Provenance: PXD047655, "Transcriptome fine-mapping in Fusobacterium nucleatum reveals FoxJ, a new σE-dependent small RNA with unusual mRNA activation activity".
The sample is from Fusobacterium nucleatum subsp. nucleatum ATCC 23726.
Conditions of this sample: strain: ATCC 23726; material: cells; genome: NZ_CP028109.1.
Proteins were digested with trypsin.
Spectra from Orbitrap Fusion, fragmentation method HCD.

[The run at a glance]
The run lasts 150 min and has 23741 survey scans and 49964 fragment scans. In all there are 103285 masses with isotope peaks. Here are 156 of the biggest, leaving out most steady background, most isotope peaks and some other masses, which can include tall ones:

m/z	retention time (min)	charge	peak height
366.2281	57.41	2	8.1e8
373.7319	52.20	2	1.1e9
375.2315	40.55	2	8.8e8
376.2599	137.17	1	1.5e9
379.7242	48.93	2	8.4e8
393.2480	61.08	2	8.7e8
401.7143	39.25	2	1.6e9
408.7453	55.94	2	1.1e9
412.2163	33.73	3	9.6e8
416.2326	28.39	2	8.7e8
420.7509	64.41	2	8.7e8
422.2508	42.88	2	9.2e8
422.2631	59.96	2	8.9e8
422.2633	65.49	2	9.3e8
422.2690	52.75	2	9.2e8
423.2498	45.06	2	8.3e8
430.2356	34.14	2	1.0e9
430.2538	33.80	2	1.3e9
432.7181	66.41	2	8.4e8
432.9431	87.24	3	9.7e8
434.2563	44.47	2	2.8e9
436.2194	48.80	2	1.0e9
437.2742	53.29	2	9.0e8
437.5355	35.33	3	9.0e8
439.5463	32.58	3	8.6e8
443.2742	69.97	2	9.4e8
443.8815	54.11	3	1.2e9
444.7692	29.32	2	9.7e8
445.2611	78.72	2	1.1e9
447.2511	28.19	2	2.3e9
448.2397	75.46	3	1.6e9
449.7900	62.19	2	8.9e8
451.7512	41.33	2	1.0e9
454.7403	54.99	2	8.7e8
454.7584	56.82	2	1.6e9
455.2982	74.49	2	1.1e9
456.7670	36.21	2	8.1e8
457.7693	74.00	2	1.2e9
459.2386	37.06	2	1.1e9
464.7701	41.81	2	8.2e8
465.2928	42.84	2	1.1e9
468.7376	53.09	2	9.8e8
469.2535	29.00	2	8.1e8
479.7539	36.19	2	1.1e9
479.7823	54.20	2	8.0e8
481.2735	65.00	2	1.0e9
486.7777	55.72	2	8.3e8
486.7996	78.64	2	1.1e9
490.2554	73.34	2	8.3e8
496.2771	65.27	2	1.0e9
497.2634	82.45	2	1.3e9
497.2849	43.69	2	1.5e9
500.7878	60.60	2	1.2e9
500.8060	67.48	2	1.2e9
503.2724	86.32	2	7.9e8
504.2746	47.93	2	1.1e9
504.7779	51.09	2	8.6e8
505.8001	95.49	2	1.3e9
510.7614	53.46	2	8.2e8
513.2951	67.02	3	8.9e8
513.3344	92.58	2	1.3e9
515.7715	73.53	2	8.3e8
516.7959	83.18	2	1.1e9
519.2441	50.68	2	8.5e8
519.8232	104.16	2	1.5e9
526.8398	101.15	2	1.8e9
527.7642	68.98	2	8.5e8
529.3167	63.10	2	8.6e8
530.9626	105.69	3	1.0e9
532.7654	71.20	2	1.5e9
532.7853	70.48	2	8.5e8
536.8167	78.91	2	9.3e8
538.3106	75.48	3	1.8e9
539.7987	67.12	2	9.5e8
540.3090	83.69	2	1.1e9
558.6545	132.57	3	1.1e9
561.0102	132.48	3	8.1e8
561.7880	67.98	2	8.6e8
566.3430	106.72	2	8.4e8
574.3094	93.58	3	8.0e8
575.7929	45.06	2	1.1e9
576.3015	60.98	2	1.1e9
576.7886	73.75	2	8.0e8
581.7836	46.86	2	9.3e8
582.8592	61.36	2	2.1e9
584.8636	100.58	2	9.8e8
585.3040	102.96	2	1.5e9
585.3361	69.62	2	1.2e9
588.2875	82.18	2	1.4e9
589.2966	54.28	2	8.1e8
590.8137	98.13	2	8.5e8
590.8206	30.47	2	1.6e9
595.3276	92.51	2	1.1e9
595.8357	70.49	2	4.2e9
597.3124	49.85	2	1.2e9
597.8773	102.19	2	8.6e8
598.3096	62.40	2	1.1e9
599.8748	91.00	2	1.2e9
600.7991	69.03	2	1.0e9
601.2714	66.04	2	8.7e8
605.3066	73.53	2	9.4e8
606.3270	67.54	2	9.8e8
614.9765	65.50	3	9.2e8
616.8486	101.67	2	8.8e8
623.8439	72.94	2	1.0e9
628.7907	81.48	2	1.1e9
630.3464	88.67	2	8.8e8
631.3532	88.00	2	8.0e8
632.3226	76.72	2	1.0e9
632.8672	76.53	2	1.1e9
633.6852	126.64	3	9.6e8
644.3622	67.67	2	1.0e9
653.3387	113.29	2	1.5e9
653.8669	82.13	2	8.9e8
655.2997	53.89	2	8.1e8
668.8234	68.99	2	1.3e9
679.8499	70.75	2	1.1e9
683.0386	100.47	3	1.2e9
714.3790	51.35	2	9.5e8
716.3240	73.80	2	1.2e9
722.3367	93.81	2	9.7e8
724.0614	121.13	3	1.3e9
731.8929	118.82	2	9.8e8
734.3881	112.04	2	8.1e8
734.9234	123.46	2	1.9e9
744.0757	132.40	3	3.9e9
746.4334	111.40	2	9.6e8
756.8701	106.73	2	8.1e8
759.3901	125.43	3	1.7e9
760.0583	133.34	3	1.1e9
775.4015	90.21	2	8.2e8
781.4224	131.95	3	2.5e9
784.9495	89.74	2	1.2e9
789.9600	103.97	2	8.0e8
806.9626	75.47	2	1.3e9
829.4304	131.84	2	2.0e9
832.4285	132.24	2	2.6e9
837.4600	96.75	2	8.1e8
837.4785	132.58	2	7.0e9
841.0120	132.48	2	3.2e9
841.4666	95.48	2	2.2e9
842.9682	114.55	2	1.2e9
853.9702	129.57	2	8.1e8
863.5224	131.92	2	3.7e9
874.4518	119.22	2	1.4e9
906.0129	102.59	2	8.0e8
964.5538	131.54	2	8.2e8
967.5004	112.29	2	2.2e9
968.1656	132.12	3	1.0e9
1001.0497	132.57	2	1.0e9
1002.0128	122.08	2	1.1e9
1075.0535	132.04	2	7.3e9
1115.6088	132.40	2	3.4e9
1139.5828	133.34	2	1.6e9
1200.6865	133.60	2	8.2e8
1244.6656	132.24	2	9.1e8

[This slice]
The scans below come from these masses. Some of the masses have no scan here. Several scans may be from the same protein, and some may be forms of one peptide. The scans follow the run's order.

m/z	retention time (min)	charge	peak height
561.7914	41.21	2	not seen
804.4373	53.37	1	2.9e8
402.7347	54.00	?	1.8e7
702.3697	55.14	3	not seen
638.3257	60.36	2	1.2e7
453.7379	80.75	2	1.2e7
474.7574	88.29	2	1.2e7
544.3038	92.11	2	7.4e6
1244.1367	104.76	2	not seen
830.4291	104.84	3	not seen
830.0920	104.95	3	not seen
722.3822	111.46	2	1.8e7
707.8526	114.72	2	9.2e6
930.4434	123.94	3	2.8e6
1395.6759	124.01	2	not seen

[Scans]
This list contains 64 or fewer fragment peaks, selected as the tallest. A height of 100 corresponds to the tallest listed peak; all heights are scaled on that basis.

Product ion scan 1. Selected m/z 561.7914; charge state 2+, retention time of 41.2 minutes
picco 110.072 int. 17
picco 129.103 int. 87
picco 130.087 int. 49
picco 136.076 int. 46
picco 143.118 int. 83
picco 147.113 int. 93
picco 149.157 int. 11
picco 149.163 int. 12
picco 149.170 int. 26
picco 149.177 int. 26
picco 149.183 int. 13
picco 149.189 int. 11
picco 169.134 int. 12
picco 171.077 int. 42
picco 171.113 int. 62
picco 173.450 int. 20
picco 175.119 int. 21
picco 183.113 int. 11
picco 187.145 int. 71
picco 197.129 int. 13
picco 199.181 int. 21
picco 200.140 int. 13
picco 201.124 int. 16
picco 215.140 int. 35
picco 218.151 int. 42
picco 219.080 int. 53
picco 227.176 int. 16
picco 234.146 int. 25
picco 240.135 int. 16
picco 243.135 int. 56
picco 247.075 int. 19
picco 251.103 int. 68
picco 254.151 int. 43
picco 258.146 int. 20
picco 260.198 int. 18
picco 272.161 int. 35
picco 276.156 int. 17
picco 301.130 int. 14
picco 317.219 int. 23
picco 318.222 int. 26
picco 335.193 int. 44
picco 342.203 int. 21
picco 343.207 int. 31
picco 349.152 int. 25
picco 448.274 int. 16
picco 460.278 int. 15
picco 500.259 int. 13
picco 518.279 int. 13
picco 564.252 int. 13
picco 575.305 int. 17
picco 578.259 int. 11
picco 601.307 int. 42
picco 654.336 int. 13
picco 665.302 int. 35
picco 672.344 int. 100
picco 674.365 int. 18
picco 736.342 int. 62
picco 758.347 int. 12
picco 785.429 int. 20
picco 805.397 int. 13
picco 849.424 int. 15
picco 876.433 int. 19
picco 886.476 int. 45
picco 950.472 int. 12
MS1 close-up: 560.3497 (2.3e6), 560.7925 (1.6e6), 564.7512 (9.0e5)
Interpreted peaks: 129.103 y1-H2O+; 130.087 y1-NH3+; 136.076 imm Y; 147.113 y1+; 251.103 a2+; 258.146 y2-H2O+; 276.156 y2+
Possible peptides:
1. DYNNIKVEK (very likely)
Protein: DNA mismatch repair protein MutL (mutL, D5RD84)
Probably mixed in: AVTIATNM[+15.9949]AGR, 2+, precursor 560.79. Ions: 171.113 b2+; 175.119 y1+; 272.161 b3+; 564.252 y5+; 665.302 y6+; 736.342 y7+; 849.424 y8+; 950.472 y9+

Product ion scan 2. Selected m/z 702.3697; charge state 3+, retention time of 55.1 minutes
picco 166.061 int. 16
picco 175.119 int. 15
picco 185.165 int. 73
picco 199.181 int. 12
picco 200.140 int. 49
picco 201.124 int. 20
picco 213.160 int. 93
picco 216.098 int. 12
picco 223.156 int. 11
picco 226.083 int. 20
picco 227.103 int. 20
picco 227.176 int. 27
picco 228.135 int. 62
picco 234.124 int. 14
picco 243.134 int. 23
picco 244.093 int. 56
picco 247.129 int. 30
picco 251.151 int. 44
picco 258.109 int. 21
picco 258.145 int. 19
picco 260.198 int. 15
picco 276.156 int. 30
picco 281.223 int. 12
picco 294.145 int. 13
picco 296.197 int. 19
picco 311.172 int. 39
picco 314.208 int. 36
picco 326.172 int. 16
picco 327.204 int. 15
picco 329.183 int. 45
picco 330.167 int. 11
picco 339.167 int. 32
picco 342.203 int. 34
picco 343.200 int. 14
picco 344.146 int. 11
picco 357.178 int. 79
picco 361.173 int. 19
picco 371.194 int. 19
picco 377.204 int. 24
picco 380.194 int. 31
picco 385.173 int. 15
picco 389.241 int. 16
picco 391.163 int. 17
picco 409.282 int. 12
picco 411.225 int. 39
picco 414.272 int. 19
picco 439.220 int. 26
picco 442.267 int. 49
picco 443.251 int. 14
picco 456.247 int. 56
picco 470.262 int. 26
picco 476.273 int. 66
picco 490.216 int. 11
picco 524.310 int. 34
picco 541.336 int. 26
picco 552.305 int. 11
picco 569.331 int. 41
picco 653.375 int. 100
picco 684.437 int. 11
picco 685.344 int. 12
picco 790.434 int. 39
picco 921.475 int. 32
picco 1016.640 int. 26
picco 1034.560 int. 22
Interpreted peaks: 223.156 a2+; 251.151 b2+; 380.194 b3+; 921.475 b16-H2O++; 1016.640 y9+
Possible peptides:
1. LHEVGEYTC[+57.0215]PHGRPIIVK (toss-up)
Protein: DNA mismatch repair protein MutL (mutL, D5RD84), if the peptide is right

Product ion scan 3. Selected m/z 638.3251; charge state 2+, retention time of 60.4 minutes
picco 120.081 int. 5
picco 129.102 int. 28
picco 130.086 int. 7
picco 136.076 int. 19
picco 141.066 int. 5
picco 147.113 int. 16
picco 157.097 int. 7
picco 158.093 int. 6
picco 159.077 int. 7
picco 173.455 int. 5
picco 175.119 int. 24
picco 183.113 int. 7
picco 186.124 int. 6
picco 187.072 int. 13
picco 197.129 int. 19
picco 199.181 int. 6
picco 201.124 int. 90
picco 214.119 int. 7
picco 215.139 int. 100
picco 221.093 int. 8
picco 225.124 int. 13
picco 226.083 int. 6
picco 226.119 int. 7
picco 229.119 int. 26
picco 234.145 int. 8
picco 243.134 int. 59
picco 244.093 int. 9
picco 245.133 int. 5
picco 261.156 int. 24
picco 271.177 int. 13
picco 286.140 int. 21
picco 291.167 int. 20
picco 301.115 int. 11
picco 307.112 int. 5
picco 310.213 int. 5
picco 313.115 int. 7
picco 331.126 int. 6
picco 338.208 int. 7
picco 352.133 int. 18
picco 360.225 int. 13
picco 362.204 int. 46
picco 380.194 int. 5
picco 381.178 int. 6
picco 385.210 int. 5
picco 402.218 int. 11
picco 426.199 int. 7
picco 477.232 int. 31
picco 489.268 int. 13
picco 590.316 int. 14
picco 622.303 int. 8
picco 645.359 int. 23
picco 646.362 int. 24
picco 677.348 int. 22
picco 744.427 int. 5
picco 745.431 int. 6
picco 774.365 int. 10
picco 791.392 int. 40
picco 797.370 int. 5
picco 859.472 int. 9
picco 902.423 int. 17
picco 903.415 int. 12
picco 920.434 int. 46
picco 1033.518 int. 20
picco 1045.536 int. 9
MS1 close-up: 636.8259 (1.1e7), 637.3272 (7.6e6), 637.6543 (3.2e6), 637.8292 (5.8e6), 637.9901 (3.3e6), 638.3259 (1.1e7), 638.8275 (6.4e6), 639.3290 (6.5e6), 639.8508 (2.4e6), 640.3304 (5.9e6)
Interpreted peaks: 129.102 y1-H2O+; 130.086 y1-NH3+; 147.113 y1+; 159.077 int(DA-CO); 183.113 int(SL-H2O); 187.072 int(DA); 201.124 int(SL); 215.139 a2+; 225.124 b2-H2O+; 226.083 int(EN-H2O); 234.145 y2+; 243.134 b2+; 244.093 int(EN); 291.167 y3+; 313.115 int(ENS-H2O); 331.126 int(ENS); 338.208 b3-H2O+; 362.204 y4+; 477.232 y5+; 590.316 y6+; 677.348 y7+; 774.365 y8-NH3+; 791.392 y8+; 902.423 y9-H2O+; 903.415 y9-NH3+; 920.434 y9+; 1033.518 y10+
Possible peptides:
1. ELIENSLDAGSK (near certain)
Protein: DNA mismatch repair protein MutL (mutL, D5RD84)
Probably mixed in: DLGENVGVEVNK, 2+, precursor 636.83. Ions: 229.119 b2+; 261.156 y2+; 286.140 b3+; 360.225 y3+; 489.268 y4+; 645.359 y6+; 744.427 y7+

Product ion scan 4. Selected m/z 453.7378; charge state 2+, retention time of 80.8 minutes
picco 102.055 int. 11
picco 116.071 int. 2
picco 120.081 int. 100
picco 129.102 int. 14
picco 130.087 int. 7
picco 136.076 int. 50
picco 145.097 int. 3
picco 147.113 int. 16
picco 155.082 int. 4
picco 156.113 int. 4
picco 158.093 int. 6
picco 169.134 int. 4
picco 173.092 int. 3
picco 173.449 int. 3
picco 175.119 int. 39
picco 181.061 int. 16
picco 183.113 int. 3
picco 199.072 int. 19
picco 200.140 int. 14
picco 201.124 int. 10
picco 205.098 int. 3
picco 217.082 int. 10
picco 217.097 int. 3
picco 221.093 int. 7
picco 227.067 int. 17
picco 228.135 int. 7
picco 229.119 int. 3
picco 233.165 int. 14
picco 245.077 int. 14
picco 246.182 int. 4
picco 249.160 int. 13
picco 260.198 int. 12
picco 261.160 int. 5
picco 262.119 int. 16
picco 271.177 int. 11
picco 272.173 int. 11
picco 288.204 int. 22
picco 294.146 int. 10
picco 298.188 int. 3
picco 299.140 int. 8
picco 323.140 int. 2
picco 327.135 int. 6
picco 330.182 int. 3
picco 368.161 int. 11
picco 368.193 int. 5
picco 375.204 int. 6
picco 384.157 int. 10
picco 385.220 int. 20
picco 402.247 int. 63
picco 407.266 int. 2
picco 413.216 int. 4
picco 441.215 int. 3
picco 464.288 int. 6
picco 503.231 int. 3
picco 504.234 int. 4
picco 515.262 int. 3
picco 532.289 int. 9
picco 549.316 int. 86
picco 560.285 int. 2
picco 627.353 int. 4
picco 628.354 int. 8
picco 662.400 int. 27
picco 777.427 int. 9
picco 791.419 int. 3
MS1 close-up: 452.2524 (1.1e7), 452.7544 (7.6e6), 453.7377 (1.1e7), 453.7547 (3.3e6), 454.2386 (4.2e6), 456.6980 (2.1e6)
Interpreted peaks: 102.055 a1+; 120.081 imm F; 158.093 y1-NH3+; 175.119 y1+; 200.140 int(NI-CO); 201.124 int(DL-CO); 217.082 a2+; 227.067 b2-H2O+; 228.135 int(NI); 229.119 int(DL); 233.165 int(LF-CO); 245.077 b2+; 261.160 int(LF); 262.119 int(FN); 271.177 y2-NH3+; 288.204 y2+; 375.204 int(LFN); 385.220 y3-NH3+; 402.247 y3+; 532.289 y4-NH3+; 549.316 y4+; 662.400 y5+; 777.427 y6+
Possible peptides:
1. EDLFNIR (near certain)
Protein: DNA mismatch repair protein MutL (mutL, D5RD84)

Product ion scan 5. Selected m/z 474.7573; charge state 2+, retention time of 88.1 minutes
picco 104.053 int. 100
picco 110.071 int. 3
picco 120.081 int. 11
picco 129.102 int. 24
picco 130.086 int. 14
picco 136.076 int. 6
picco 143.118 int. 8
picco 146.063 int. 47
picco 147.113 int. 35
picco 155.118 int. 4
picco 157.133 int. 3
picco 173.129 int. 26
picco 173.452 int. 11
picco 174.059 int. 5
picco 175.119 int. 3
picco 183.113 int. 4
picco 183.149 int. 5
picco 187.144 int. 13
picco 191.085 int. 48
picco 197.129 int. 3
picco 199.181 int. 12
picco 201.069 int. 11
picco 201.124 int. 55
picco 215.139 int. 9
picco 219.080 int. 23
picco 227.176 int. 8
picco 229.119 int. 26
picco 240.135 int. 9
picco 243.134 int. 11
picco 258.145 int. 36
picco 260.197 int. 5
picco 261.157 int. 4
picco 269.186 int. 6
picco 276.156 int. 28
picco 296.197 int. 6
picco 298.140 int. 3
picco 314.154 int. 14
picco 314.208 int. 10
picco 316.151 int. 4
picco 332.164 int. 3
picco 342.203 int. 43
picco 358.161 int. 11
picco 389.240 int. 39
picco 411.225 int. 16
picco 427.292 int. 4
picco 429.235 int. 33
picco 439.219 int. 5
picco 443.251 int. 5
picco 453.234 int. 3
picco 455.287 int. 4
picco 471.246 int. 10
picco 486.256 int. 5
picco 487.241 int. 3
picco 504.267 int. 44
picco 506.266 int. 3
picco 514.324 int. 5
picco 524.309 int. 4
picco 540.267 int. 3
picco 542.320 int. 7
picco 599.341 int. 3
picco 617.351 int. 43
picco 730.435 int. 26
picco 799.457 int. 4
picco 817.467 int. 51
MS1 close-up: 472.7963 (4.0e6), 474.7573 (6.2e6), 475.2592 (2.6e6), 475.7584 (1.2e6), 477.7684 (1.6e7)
Interpreted peaks: 104.053 imm M; 129.102 y1-H2O+; 130.086 y1-NH3+; 147.113 y1+; 173.129 int(SL-CO); 183.113 int(SL-H2O); 191.085 a2+; 199.181 int(LL-CO); 201.069 b2-H2O+; 201.124 int(SL); 215.139 int(LE-CO); 219.080 b2+; 227.176 int(LL); 229.119 int(LD); 243.134 int(LE); 258.145 y2-H2O+; 276.156 y2+; 296.197 int(SLL-H2O); 314.154 b3-H2O+; 314.208 int(SLL); 332.164 b3+; 342.203 int(LLD); 358.161 int(DLE); 389.240 y3+; 429.235 int(SLLD); 455.287 int(LLDL); 471.246 int(LDLE); 486.256 y4-H2O+; 487.241 y4-NH3+; 504.267 y4+; 599.341 y5-H2O+; 617.351 y5+; 730.435 y6+; 799.457 y7-H2O+; 817.467 y7+
Possible peptides:
1. MSLLDLEK (near certain)
Protein: DNA mismatch repair protein MutL (mutL, D5RD84)

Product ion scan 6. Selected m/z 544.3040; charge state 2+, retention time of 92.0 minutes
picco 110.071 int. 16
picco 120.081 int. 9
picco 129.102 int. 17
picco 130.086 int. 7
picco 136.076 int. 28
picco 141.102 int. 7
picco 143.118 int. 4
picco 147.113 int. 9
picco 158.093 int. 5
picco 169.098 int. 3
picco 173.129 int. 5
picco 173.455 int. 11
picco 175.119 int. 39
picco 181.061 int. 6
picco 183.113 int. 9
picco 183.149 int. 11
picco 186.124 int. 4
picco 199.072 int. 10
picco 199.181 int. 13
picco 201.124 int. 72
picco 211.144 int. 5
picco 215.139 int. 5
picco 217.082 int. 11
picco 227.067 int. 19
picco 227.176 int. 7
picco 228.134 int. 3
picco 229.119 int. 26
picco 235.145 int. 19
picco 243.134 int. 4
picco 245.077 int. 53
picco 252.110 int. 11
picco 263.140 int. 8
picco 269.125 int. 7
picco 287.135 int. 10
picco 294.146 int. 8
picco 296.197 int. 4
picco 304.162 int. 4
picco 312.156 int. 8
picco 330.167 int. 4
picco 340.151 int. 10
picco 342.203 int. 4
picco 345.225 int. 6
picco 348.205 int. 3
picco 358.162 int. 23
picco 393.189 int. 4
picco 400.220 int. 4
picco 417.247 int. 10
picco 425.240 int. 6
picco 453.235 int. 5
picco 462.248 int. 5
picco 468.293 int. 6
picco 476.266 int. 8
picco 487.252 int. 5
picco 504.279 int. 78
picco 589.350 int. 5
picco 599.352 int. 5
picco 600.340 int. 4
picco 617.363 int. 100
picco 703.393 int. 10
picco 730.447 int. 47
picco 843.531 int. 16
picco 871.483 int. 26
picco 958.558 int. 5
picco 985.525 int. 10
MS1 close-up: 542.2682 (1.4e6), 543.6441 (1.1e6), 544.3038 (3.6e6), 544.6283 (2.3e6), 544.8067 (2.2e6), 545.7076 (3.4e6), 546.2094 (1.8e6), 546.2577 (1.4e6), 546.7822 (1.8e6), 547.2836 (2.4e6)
Interpreted peaks: 158.093 y1-NH3+; 173.129 int(LS-CO); 175.119 y1+; 183.113 int(LS-H2O); 199.181 int(LL-CO); 201.124 int(LS); 215.139 int(IE-CO); 217.082 a2+; 227.067 b2-H2O+; 227.176 int(LL); 229.119 int(DL); 243.134 int(IE); 245.077 b2+; 287.135 y2-NH3+; 304.162 y2+; 330.167 a3+; 340.151 b3-H2O+; 342.203 int(DLL); 358.162 b3+; 400.220 y3-NH3+; 417.247 y3+; 453.235 b4-H2O+; 487.252 y4-NH3+; 504.279 y4+; 599.352 y5-H2O+; 600.340 y5-NH3+; 617.363 y5+; 730.447 y6+; 843.531 y7+; 958.558 y8+
Possible peptides:
1. EDLLLSIER (near certain)
Protein: DNA mismatch repair protein MutL (mutL, D5RD84)

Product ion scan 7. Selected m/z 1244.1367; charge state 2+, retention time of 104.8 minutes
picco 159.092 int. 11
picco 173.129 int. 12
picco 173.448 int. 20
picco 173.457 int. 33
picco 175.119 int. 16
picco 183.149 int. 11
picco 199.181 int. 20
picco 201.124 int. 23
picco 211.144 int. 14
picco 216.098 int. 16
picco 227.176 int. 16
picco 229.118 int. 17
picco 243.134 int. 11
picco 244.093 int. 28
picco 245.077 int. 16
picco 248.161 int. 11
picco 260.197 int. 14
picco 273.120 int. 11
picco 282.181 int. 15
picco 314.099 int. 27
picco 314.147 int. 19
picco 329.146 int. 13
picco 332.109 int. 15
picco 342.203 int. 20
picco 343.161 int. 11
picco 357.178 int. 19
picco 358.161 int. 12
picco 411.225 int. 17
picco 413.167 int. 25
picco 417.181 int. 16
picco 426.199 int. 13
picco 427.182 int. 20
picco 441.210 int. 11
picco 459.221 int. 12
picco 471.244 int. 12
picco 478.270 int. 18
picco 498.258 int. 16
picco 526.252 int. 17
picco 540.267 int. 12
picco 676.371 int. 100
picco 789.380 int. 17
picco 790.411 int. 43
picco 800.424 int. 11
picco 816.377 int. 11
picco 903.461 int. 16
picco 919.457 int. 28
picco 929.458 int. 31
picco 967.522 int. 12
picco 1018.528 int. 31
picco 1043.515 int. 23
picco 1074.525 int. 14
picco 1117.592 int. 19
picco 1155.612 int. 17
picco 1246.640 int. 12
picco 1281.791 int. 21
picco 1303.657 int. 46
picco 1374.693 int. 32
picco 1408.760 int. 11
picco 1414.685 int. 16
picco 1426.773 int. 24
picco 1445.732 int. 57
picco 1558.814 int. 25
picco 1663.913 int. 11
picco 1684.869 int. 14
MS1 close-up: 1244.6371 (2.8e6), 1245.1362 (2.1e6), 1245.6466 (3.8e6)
Interpreted peaks: 199.181 a2+; 201.124 int(LD-CO); 216.098 int(EN-CO); 227.176 b2+; 229.118 int(LD); 244.093 int(EN); 245.077 int(DE); 260.197 y2+; 273.120 int(SNA); 314.099 int(DES-H2O); 329.146 int(AAGE); 332.109 int(DES); 342.203 b3+; 343.161 int(VEN); 357.178 int(AGEV); 358.161 int(LDE); 417.181 int(PTSM); 471.244 b4+; 478.270 y4+; 540.267 b5-H2O+; 676.371 y6+; 790.411 y7+; 919.457 y8+; 929.458 b9+; 1018.528 y9+; 1117.592 y10+; 1246.640 y11+; 1303.657 y12+; 1374.693 y13+; 1445.732 y14+; 1558.814 y15+
Possible peptides:
1. ILDESVSNAIAAGEVVENPTSMIK (near certain)
Protein: DNA mismatch repair protein MutL (mutL, D5RD84)

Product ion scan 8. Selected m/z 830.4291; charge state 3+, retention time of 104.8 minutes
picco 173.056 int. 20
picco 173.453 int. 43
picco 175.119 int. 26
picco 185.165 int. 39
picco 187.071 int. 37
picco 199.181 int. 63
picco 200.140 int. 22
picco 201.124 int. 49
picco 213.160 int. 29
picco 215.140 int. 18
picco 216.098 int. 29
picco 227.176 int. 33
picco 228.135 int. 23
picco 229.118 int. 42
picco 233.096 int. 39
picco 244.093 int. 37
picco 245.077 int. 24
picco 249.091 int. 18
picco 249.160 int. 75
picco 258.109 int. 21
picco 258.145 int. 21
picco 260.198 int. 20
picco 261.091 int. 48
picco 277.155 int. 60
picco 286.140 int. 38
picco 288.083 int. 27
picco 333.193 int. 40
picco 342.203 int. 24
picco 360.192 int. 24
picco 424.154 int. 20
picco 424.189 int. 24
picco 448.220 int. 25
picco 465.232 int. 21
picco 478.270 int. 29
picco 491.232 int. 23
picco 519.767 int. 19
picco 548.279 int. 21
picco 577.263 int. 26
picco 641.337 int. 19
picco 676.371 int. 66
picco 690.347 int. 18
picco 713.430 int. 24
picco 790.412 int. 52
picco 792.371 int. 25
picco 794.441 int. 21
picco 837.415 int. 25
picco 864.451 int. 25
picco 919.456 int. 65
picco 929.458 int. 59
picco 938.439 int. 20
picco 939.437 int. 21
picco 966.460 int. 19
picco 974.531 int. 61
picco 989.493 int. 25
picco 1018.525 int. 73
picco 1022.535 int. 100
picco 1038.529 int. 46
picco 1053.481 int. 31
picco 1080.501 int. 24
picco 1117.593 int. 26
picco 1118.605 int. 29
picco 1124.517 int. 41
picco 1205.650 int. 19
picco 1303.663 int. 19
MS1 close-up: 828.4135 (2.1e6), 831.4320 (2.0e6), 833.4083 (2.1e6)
Interpreted peaks: 199.181 a2+; 227.176 b2+; 258.109 int(AGE); 260.198 y2+; 286.140 int(GEV); 342.203 b3+; 478.270 y4+; 676.371 y6+; 790.412 y7+; 919.456 y8+; 929.458 b9+; 1018.525 y9+; 1117.593 y10+; 1118.605 y10+ isotope; 1303.663 y12+
Possible peptides:
1. ILDESVSNAIAAGEVVENPTSMIK picked at isotope +2 (very likely)
Protein: DNA mismatch repair protein MutL (mutL, D5RD84)

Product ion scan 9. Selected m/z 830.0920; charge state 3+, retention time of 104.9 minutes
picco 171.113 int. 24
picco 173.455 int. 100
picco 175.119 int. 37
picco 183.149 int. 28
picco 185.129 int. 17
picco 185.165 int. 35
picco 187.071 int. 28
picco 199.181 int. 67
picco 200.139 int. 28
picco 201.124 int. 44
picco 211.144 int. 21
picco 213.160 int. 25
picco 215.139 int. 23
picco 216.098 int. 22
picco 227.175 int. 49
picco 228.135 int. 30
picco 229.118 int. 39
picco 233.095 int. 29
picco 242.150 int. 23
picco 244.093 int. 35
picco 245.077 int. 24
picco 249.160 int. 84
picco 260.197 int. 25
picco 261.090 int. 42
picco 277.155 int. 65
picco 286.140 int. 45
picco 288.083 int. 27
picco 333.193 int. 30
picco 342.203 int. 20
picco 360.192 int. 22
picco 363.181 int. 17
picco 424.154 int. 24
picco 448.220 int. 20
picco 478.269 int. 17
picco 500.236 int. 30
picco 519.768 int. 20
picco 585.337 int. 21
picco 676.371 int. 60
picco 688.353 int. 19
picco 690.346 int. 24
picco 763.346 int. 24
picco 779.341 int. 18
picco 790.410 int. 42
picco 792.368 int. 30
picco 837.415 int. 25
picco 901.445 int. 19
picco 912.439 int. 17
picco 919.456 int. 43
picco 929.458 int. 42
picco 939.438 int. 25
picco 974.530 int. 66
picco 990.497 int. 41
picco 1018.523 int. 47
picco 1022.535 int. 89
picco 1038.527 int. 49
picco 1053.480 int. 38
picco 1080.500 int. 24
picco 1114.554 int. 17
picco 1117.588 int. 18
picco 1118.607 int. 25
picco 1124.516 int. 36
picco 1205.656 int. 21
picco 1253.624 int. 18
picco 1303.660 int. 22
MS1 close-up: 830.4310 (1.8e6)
Interpreted peaks: 199.181 a2+; 227.175 b2+; 260.197 y2+; 286.140 int(GEV); 342.203 b3+; 478.269 y4+; 676.371 y6+; 790.410 y7+; 901.445 y8-H2O+; 912.439 b9-NH3+; 919.456 y8+; 929.458 b9+; 1018.523 y9+; 1117.588 y10+; 1303.660 y12+
Possible peptides:
1. ILDESVSNAIAAGEVVENPTSMIK picked at isotope +1 (very likely)
Protein: DNA mismatch repair protein MutL (mutL, D5RD84)

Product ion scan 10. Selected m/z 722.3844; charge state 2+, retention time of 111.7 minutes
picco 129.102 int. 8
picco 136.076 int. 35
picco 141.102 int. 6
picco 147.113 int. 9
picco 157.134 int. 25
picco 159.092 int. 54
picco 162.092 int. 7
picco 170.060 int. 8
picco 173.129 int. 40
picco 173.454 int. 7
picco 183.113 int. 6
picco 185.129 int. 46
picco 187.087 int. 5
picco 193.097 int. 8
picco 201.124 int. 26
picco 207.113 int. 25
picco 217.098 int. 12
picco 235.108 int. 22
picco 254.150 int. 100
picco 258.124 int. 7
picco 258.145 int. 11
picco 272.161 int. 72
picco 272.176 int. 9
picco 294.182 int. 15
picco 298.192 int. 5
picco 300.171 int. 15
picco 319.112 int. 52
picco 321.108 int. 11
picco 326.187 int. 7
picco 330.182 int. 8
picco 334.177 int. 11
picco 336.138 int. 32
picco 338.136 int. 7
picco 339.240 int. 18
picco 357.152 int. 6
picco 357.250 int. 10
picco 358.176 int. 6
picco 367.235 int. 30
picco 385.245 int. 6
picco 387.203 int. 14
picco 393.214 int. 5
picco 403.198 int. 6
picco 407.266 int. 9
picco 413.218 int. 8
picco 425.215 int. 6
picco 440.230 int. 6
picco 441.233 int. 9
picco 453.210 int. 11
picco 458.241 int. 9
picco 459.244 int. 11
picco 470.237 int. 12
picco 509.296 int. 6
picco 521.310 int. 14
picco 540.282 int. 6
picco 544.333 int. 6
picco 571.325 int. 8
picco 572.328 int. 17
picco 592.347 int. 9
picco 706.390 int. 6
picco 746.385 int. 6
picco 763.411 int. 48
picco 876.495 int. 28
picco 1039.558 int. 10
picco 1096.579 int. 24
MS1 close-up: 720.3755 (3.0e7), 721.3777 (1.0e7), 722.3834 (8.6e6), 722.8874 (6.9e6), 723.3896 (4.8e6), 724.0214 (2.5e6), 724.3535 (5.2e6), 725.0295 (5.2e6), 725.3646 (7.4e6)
Interpreted peaks: 129.102 y1-H2O+; 136.076 imm Y; 147.113 y1+; 207.113 a2+; 217.098 b2-H2O+; 235.108 b2+; 258.145 int(SLG); 294.182 y2+; 330.182 b3-H2O+; 334.177 int(LGY); 357.152 int(GNAN); 387.203 b4-H2O+; 407.266 y3+; 413.218 int(NANL); 521.310 y4+; 540.282 y10-NH3++; 592.347 y5+; 706.390 y6+; 746.385 y7-NH3+; 763.411 y7+; 876.495 y8+; 1039.558 y9+; 1096.579 y10+
Possible peptides:
1. FSLGYLGNANLFK (near certain)
Protein: DNA mismatch repair protein MutL (mutL, D5RD84)

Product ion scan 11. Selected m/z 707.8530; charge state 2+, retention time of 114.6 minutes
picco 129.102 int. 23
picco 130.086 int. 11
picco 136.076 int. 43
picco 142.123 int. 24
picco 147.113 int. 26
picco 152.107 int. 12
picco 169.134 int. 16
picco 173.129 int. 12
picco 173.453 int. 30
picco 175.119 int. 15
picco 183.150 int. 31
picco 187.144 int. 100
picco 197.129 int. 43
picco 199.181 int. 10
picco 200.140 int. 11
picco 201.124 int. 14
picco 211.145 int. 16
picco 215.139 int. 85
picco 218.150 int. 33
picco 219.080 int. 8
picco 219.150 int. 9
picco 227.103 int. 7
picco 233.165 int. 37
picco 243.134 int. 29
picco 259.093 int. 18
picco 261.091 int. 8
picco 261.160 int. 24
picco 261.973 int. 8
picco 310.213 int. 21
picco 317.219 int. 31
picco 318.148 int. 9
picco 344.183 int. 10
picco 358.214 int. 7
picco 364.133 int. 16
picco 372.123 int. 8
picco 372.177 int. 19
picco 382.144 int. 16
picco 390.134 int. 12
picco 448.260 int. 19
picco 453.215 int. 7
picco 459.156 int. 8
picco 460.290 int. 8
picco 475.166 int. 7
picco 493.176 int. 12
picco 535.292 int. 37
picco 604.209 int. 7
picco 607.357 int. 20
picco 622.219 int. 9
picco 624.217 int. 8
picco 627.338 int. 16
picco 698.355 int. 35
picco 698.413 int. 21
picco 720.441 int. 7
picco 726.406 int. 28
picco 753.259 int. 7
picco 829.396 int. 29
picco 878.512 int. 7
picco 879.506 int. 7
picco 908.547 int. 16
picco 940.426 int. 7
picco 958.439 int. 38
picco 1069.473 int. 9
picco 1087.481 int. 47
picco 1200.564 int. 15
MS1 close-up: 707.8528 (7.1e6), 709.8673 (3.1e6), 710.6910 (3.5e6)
Interpreted peaks: 129.102 y1-H2O+; 130.086 y1-NH3+; 136.076 imm Y; 147.113 y1+; 187.144 a2+; 197.129 b2-H2O+; 200.140 y2-H2O+; 201.124 y2-NH3+; 215.139 b2+; 218.150 y2+; 219.080 int(SM); 243.134 int(IE); 259.093 int(EE); 261.091 int(EM); 310.213 b3-H2O+; 317.219 y3+; 318.148 int(SMV); 344.183 int(TIE); 364.133 int(MYS-H2O); 372.123 int(EEM-H2O); 372.177 int(IEE); 382.144 int(MYS); 390.134 int(EEM); 448.260 y4+; 535.292 y5+; 698.355 y6+; 829.396 y7+; 940.426 y8-H2O+; 958.439 y8+; 1069.473 y9-H2O+; 1087.481 y9+; 1200.564 y10+
Possible peptides:
1. LTIEEMYSMVAK (toss-up)
2. LTLEEMYSMVAK (toss-up)
Protein: DNA mismatch repair protein MutL (mutL, D5RD84)

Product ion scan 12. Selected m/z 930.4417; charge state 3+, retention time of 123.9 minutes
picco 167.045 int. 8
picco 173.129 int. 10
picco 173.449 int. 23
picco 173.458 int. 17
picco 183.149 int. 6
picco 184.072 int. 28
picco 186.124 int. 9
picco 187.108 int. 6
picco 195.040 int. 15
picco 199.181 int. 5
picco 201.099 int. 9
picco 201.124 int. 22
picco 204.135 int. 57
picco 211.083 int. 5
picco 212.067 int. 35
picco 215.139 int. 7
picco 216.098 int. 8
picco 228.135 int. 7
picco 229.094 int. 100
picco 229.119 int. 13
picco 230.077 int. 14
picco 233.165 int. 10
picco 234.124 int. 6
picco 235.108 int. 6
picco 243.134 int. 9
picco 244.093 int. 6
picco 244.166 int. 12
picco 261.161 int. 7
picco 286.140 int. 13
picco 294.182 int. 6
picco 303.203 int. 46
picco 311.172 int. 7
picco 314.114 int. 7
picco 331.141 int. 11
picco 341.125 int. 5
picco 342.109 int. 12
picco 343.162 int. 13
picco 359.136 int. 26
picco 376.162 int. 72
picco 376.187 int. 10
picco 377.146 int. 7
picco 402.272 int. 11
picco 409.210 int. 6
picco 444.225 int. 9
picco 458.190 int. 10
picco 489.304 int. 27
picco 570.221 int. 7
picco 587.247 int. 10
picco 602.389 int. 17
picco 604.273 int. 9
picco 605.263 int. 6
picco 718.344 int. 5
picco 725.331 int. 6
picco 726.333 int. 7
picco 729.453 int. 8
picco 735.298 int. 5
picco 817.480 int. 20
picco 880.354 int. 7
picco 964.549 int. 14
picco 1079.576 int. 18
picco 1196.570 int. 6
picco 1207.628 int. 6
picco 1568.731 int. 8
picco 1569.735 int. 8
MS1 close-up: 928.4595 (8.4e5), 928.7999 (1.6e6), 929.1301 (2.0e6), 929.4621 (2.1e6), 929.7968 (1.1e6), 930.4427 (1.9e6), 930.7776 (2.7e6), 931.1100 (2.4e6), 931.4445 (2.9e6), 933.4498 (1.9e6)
Interpreted peaks: 173.129 int(LS-CO); 186.124 y2-H2O+; 187.108 y2-NH3+; 201.099 a2+; 201.124 int(LS); 204.135 y2+; 211.083 b2-H2O+; 212.067 b2-NH3+; 216.098 int(SQ); 228.135 int(IN); 229.094 b2+; 229.119 int(LD); 230.077 int(ND); 233.165 int(FL-CO); 235.108 int(FS); 244.093 int(QD); 261.161 int(FL); 303.203 y3+; 343.162 int(DIN); 359.136 b3-NH3+; 376.162 b3+; 376.187 int(FLD); 377.146 int(NDF); 402.272 y4+; 458.190 int(DIND); 489.304 y5+; 587.247 b5-NH3+; 602.389 y6+; 604.273 b5+; 718.344 y13-H2O++; 726.333 b12++; 817.480 y8+; 964.549 y9+; 1079.576 y10+; 1207.628 y11+; 1568.731 y14+; 1569.735 y14+ isotope
Possible peptides:
1. NNFLDINDFKDDMQDFSQLSVVGK (near certain)
Protein: DNA mismatch repair protein MutL (mutL, D5RD84)

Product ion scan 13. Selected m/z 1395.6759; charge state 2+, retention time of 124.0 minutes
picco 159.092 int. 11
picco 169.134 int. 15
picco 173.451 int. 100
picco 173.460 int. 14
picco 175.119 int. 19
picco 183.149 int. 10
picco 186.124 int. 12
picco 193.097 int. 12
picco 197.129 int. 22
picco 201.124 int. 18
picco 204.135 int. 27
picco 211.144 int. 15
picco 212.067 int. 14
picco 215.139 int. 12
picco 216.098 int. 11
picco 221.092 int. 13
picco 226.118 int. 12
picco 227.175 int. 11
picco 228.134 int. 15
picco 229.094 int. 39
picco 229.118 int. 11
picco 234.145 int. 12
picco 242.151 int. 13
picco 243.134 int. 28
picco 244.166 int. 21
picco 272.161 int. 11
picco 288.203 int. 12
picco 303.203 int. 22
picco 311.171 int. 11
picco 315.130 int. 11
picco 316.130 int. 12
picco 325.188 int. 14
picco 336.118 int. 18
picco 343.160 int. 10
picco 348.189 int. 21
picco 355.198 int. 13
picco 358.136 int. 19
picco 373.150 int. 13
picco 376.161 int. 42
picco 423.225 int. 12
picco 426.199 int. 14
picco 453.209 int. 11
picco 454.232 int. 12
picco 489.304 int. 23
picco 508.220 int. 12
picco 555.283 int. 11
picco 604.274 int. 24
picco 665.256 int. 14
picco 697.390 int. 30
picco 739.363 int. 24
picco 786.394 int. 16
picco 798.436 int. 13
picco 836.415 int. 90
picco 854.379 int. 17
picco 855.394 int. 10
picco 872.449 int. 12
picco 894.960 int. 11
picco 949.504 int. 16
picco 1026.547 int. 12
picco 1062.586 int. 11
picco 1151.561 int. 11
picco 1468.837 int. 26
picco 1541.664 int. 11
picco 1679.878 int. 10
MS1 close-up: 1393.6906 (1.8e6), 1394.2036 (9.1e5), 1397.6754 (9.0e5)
Interpreted peaks: 186.124 y2-H2O+; 204.135 y2+; 212.067 b2-NH3+; 229.094 b2+; 303.203 y3+; 376.161 b3+; 489.304 y5+; 604.274 b5+
Possible peptides:
1. NNFLDINDFKDDMQDFSQLSVVGK picked at isotope +1 (likely)
Protein: DNA mismatch repair protein MutL (mutL, D5RD84), if the peptide is right

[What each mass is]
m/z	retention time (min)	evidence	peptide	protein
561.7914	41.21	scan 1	DYNNIKVEK	mutL
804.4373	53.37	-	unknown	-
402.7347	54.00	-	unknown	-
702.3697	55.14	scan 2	LHEVGEYTC[+57.0215]PHGRPIIVK (uncertain)	mutL, if the peptide is right
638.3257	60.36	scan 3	ELIENSLDAGSK	mutL
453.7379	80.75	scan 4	EDLFNIR	mutL
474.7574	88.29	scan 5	MSLLDLEK	mutL
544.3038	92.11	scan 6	EDLLLSIER	mutL
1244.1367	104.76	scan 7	ILDESVSNAIAAGEVVENPTSMIK	mutL
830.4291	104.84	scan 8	ILDESVSNAIAAGEVVENPTSMIK picked at isotope +2	mutL
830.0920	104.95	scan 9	ILDESVSNAIAAGEVVENPTSMIK picked at isotope +1	mutL
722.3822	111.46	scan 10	FSLGYLGNANLFK	mutL
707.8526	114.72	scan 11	LTIEEMYSMVAK (I or L uncertain)	mutL
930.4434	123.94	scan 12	NNFLDINDFKDDMQDFSQLSVVGK	mutL
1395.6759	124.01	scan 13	NNFLDINDFKDDMQDFSQLSVVGK picked at isotope +1 (uncertain)	mutL, if the peptide is right

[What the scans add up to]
- Scans 1, 3, 4, 5, 6, 7, 8, 9, 10, 11 and 12: 9 peptides of DNA mismatch repair protein MutL (mutL, D5RD84). These scans cover residues 6-41, 66-74, 84-90, 222-234, 339-362, 369-377, 595-606 and 625-632 of its 637 residues. Scans 2 and 13 may belong here too.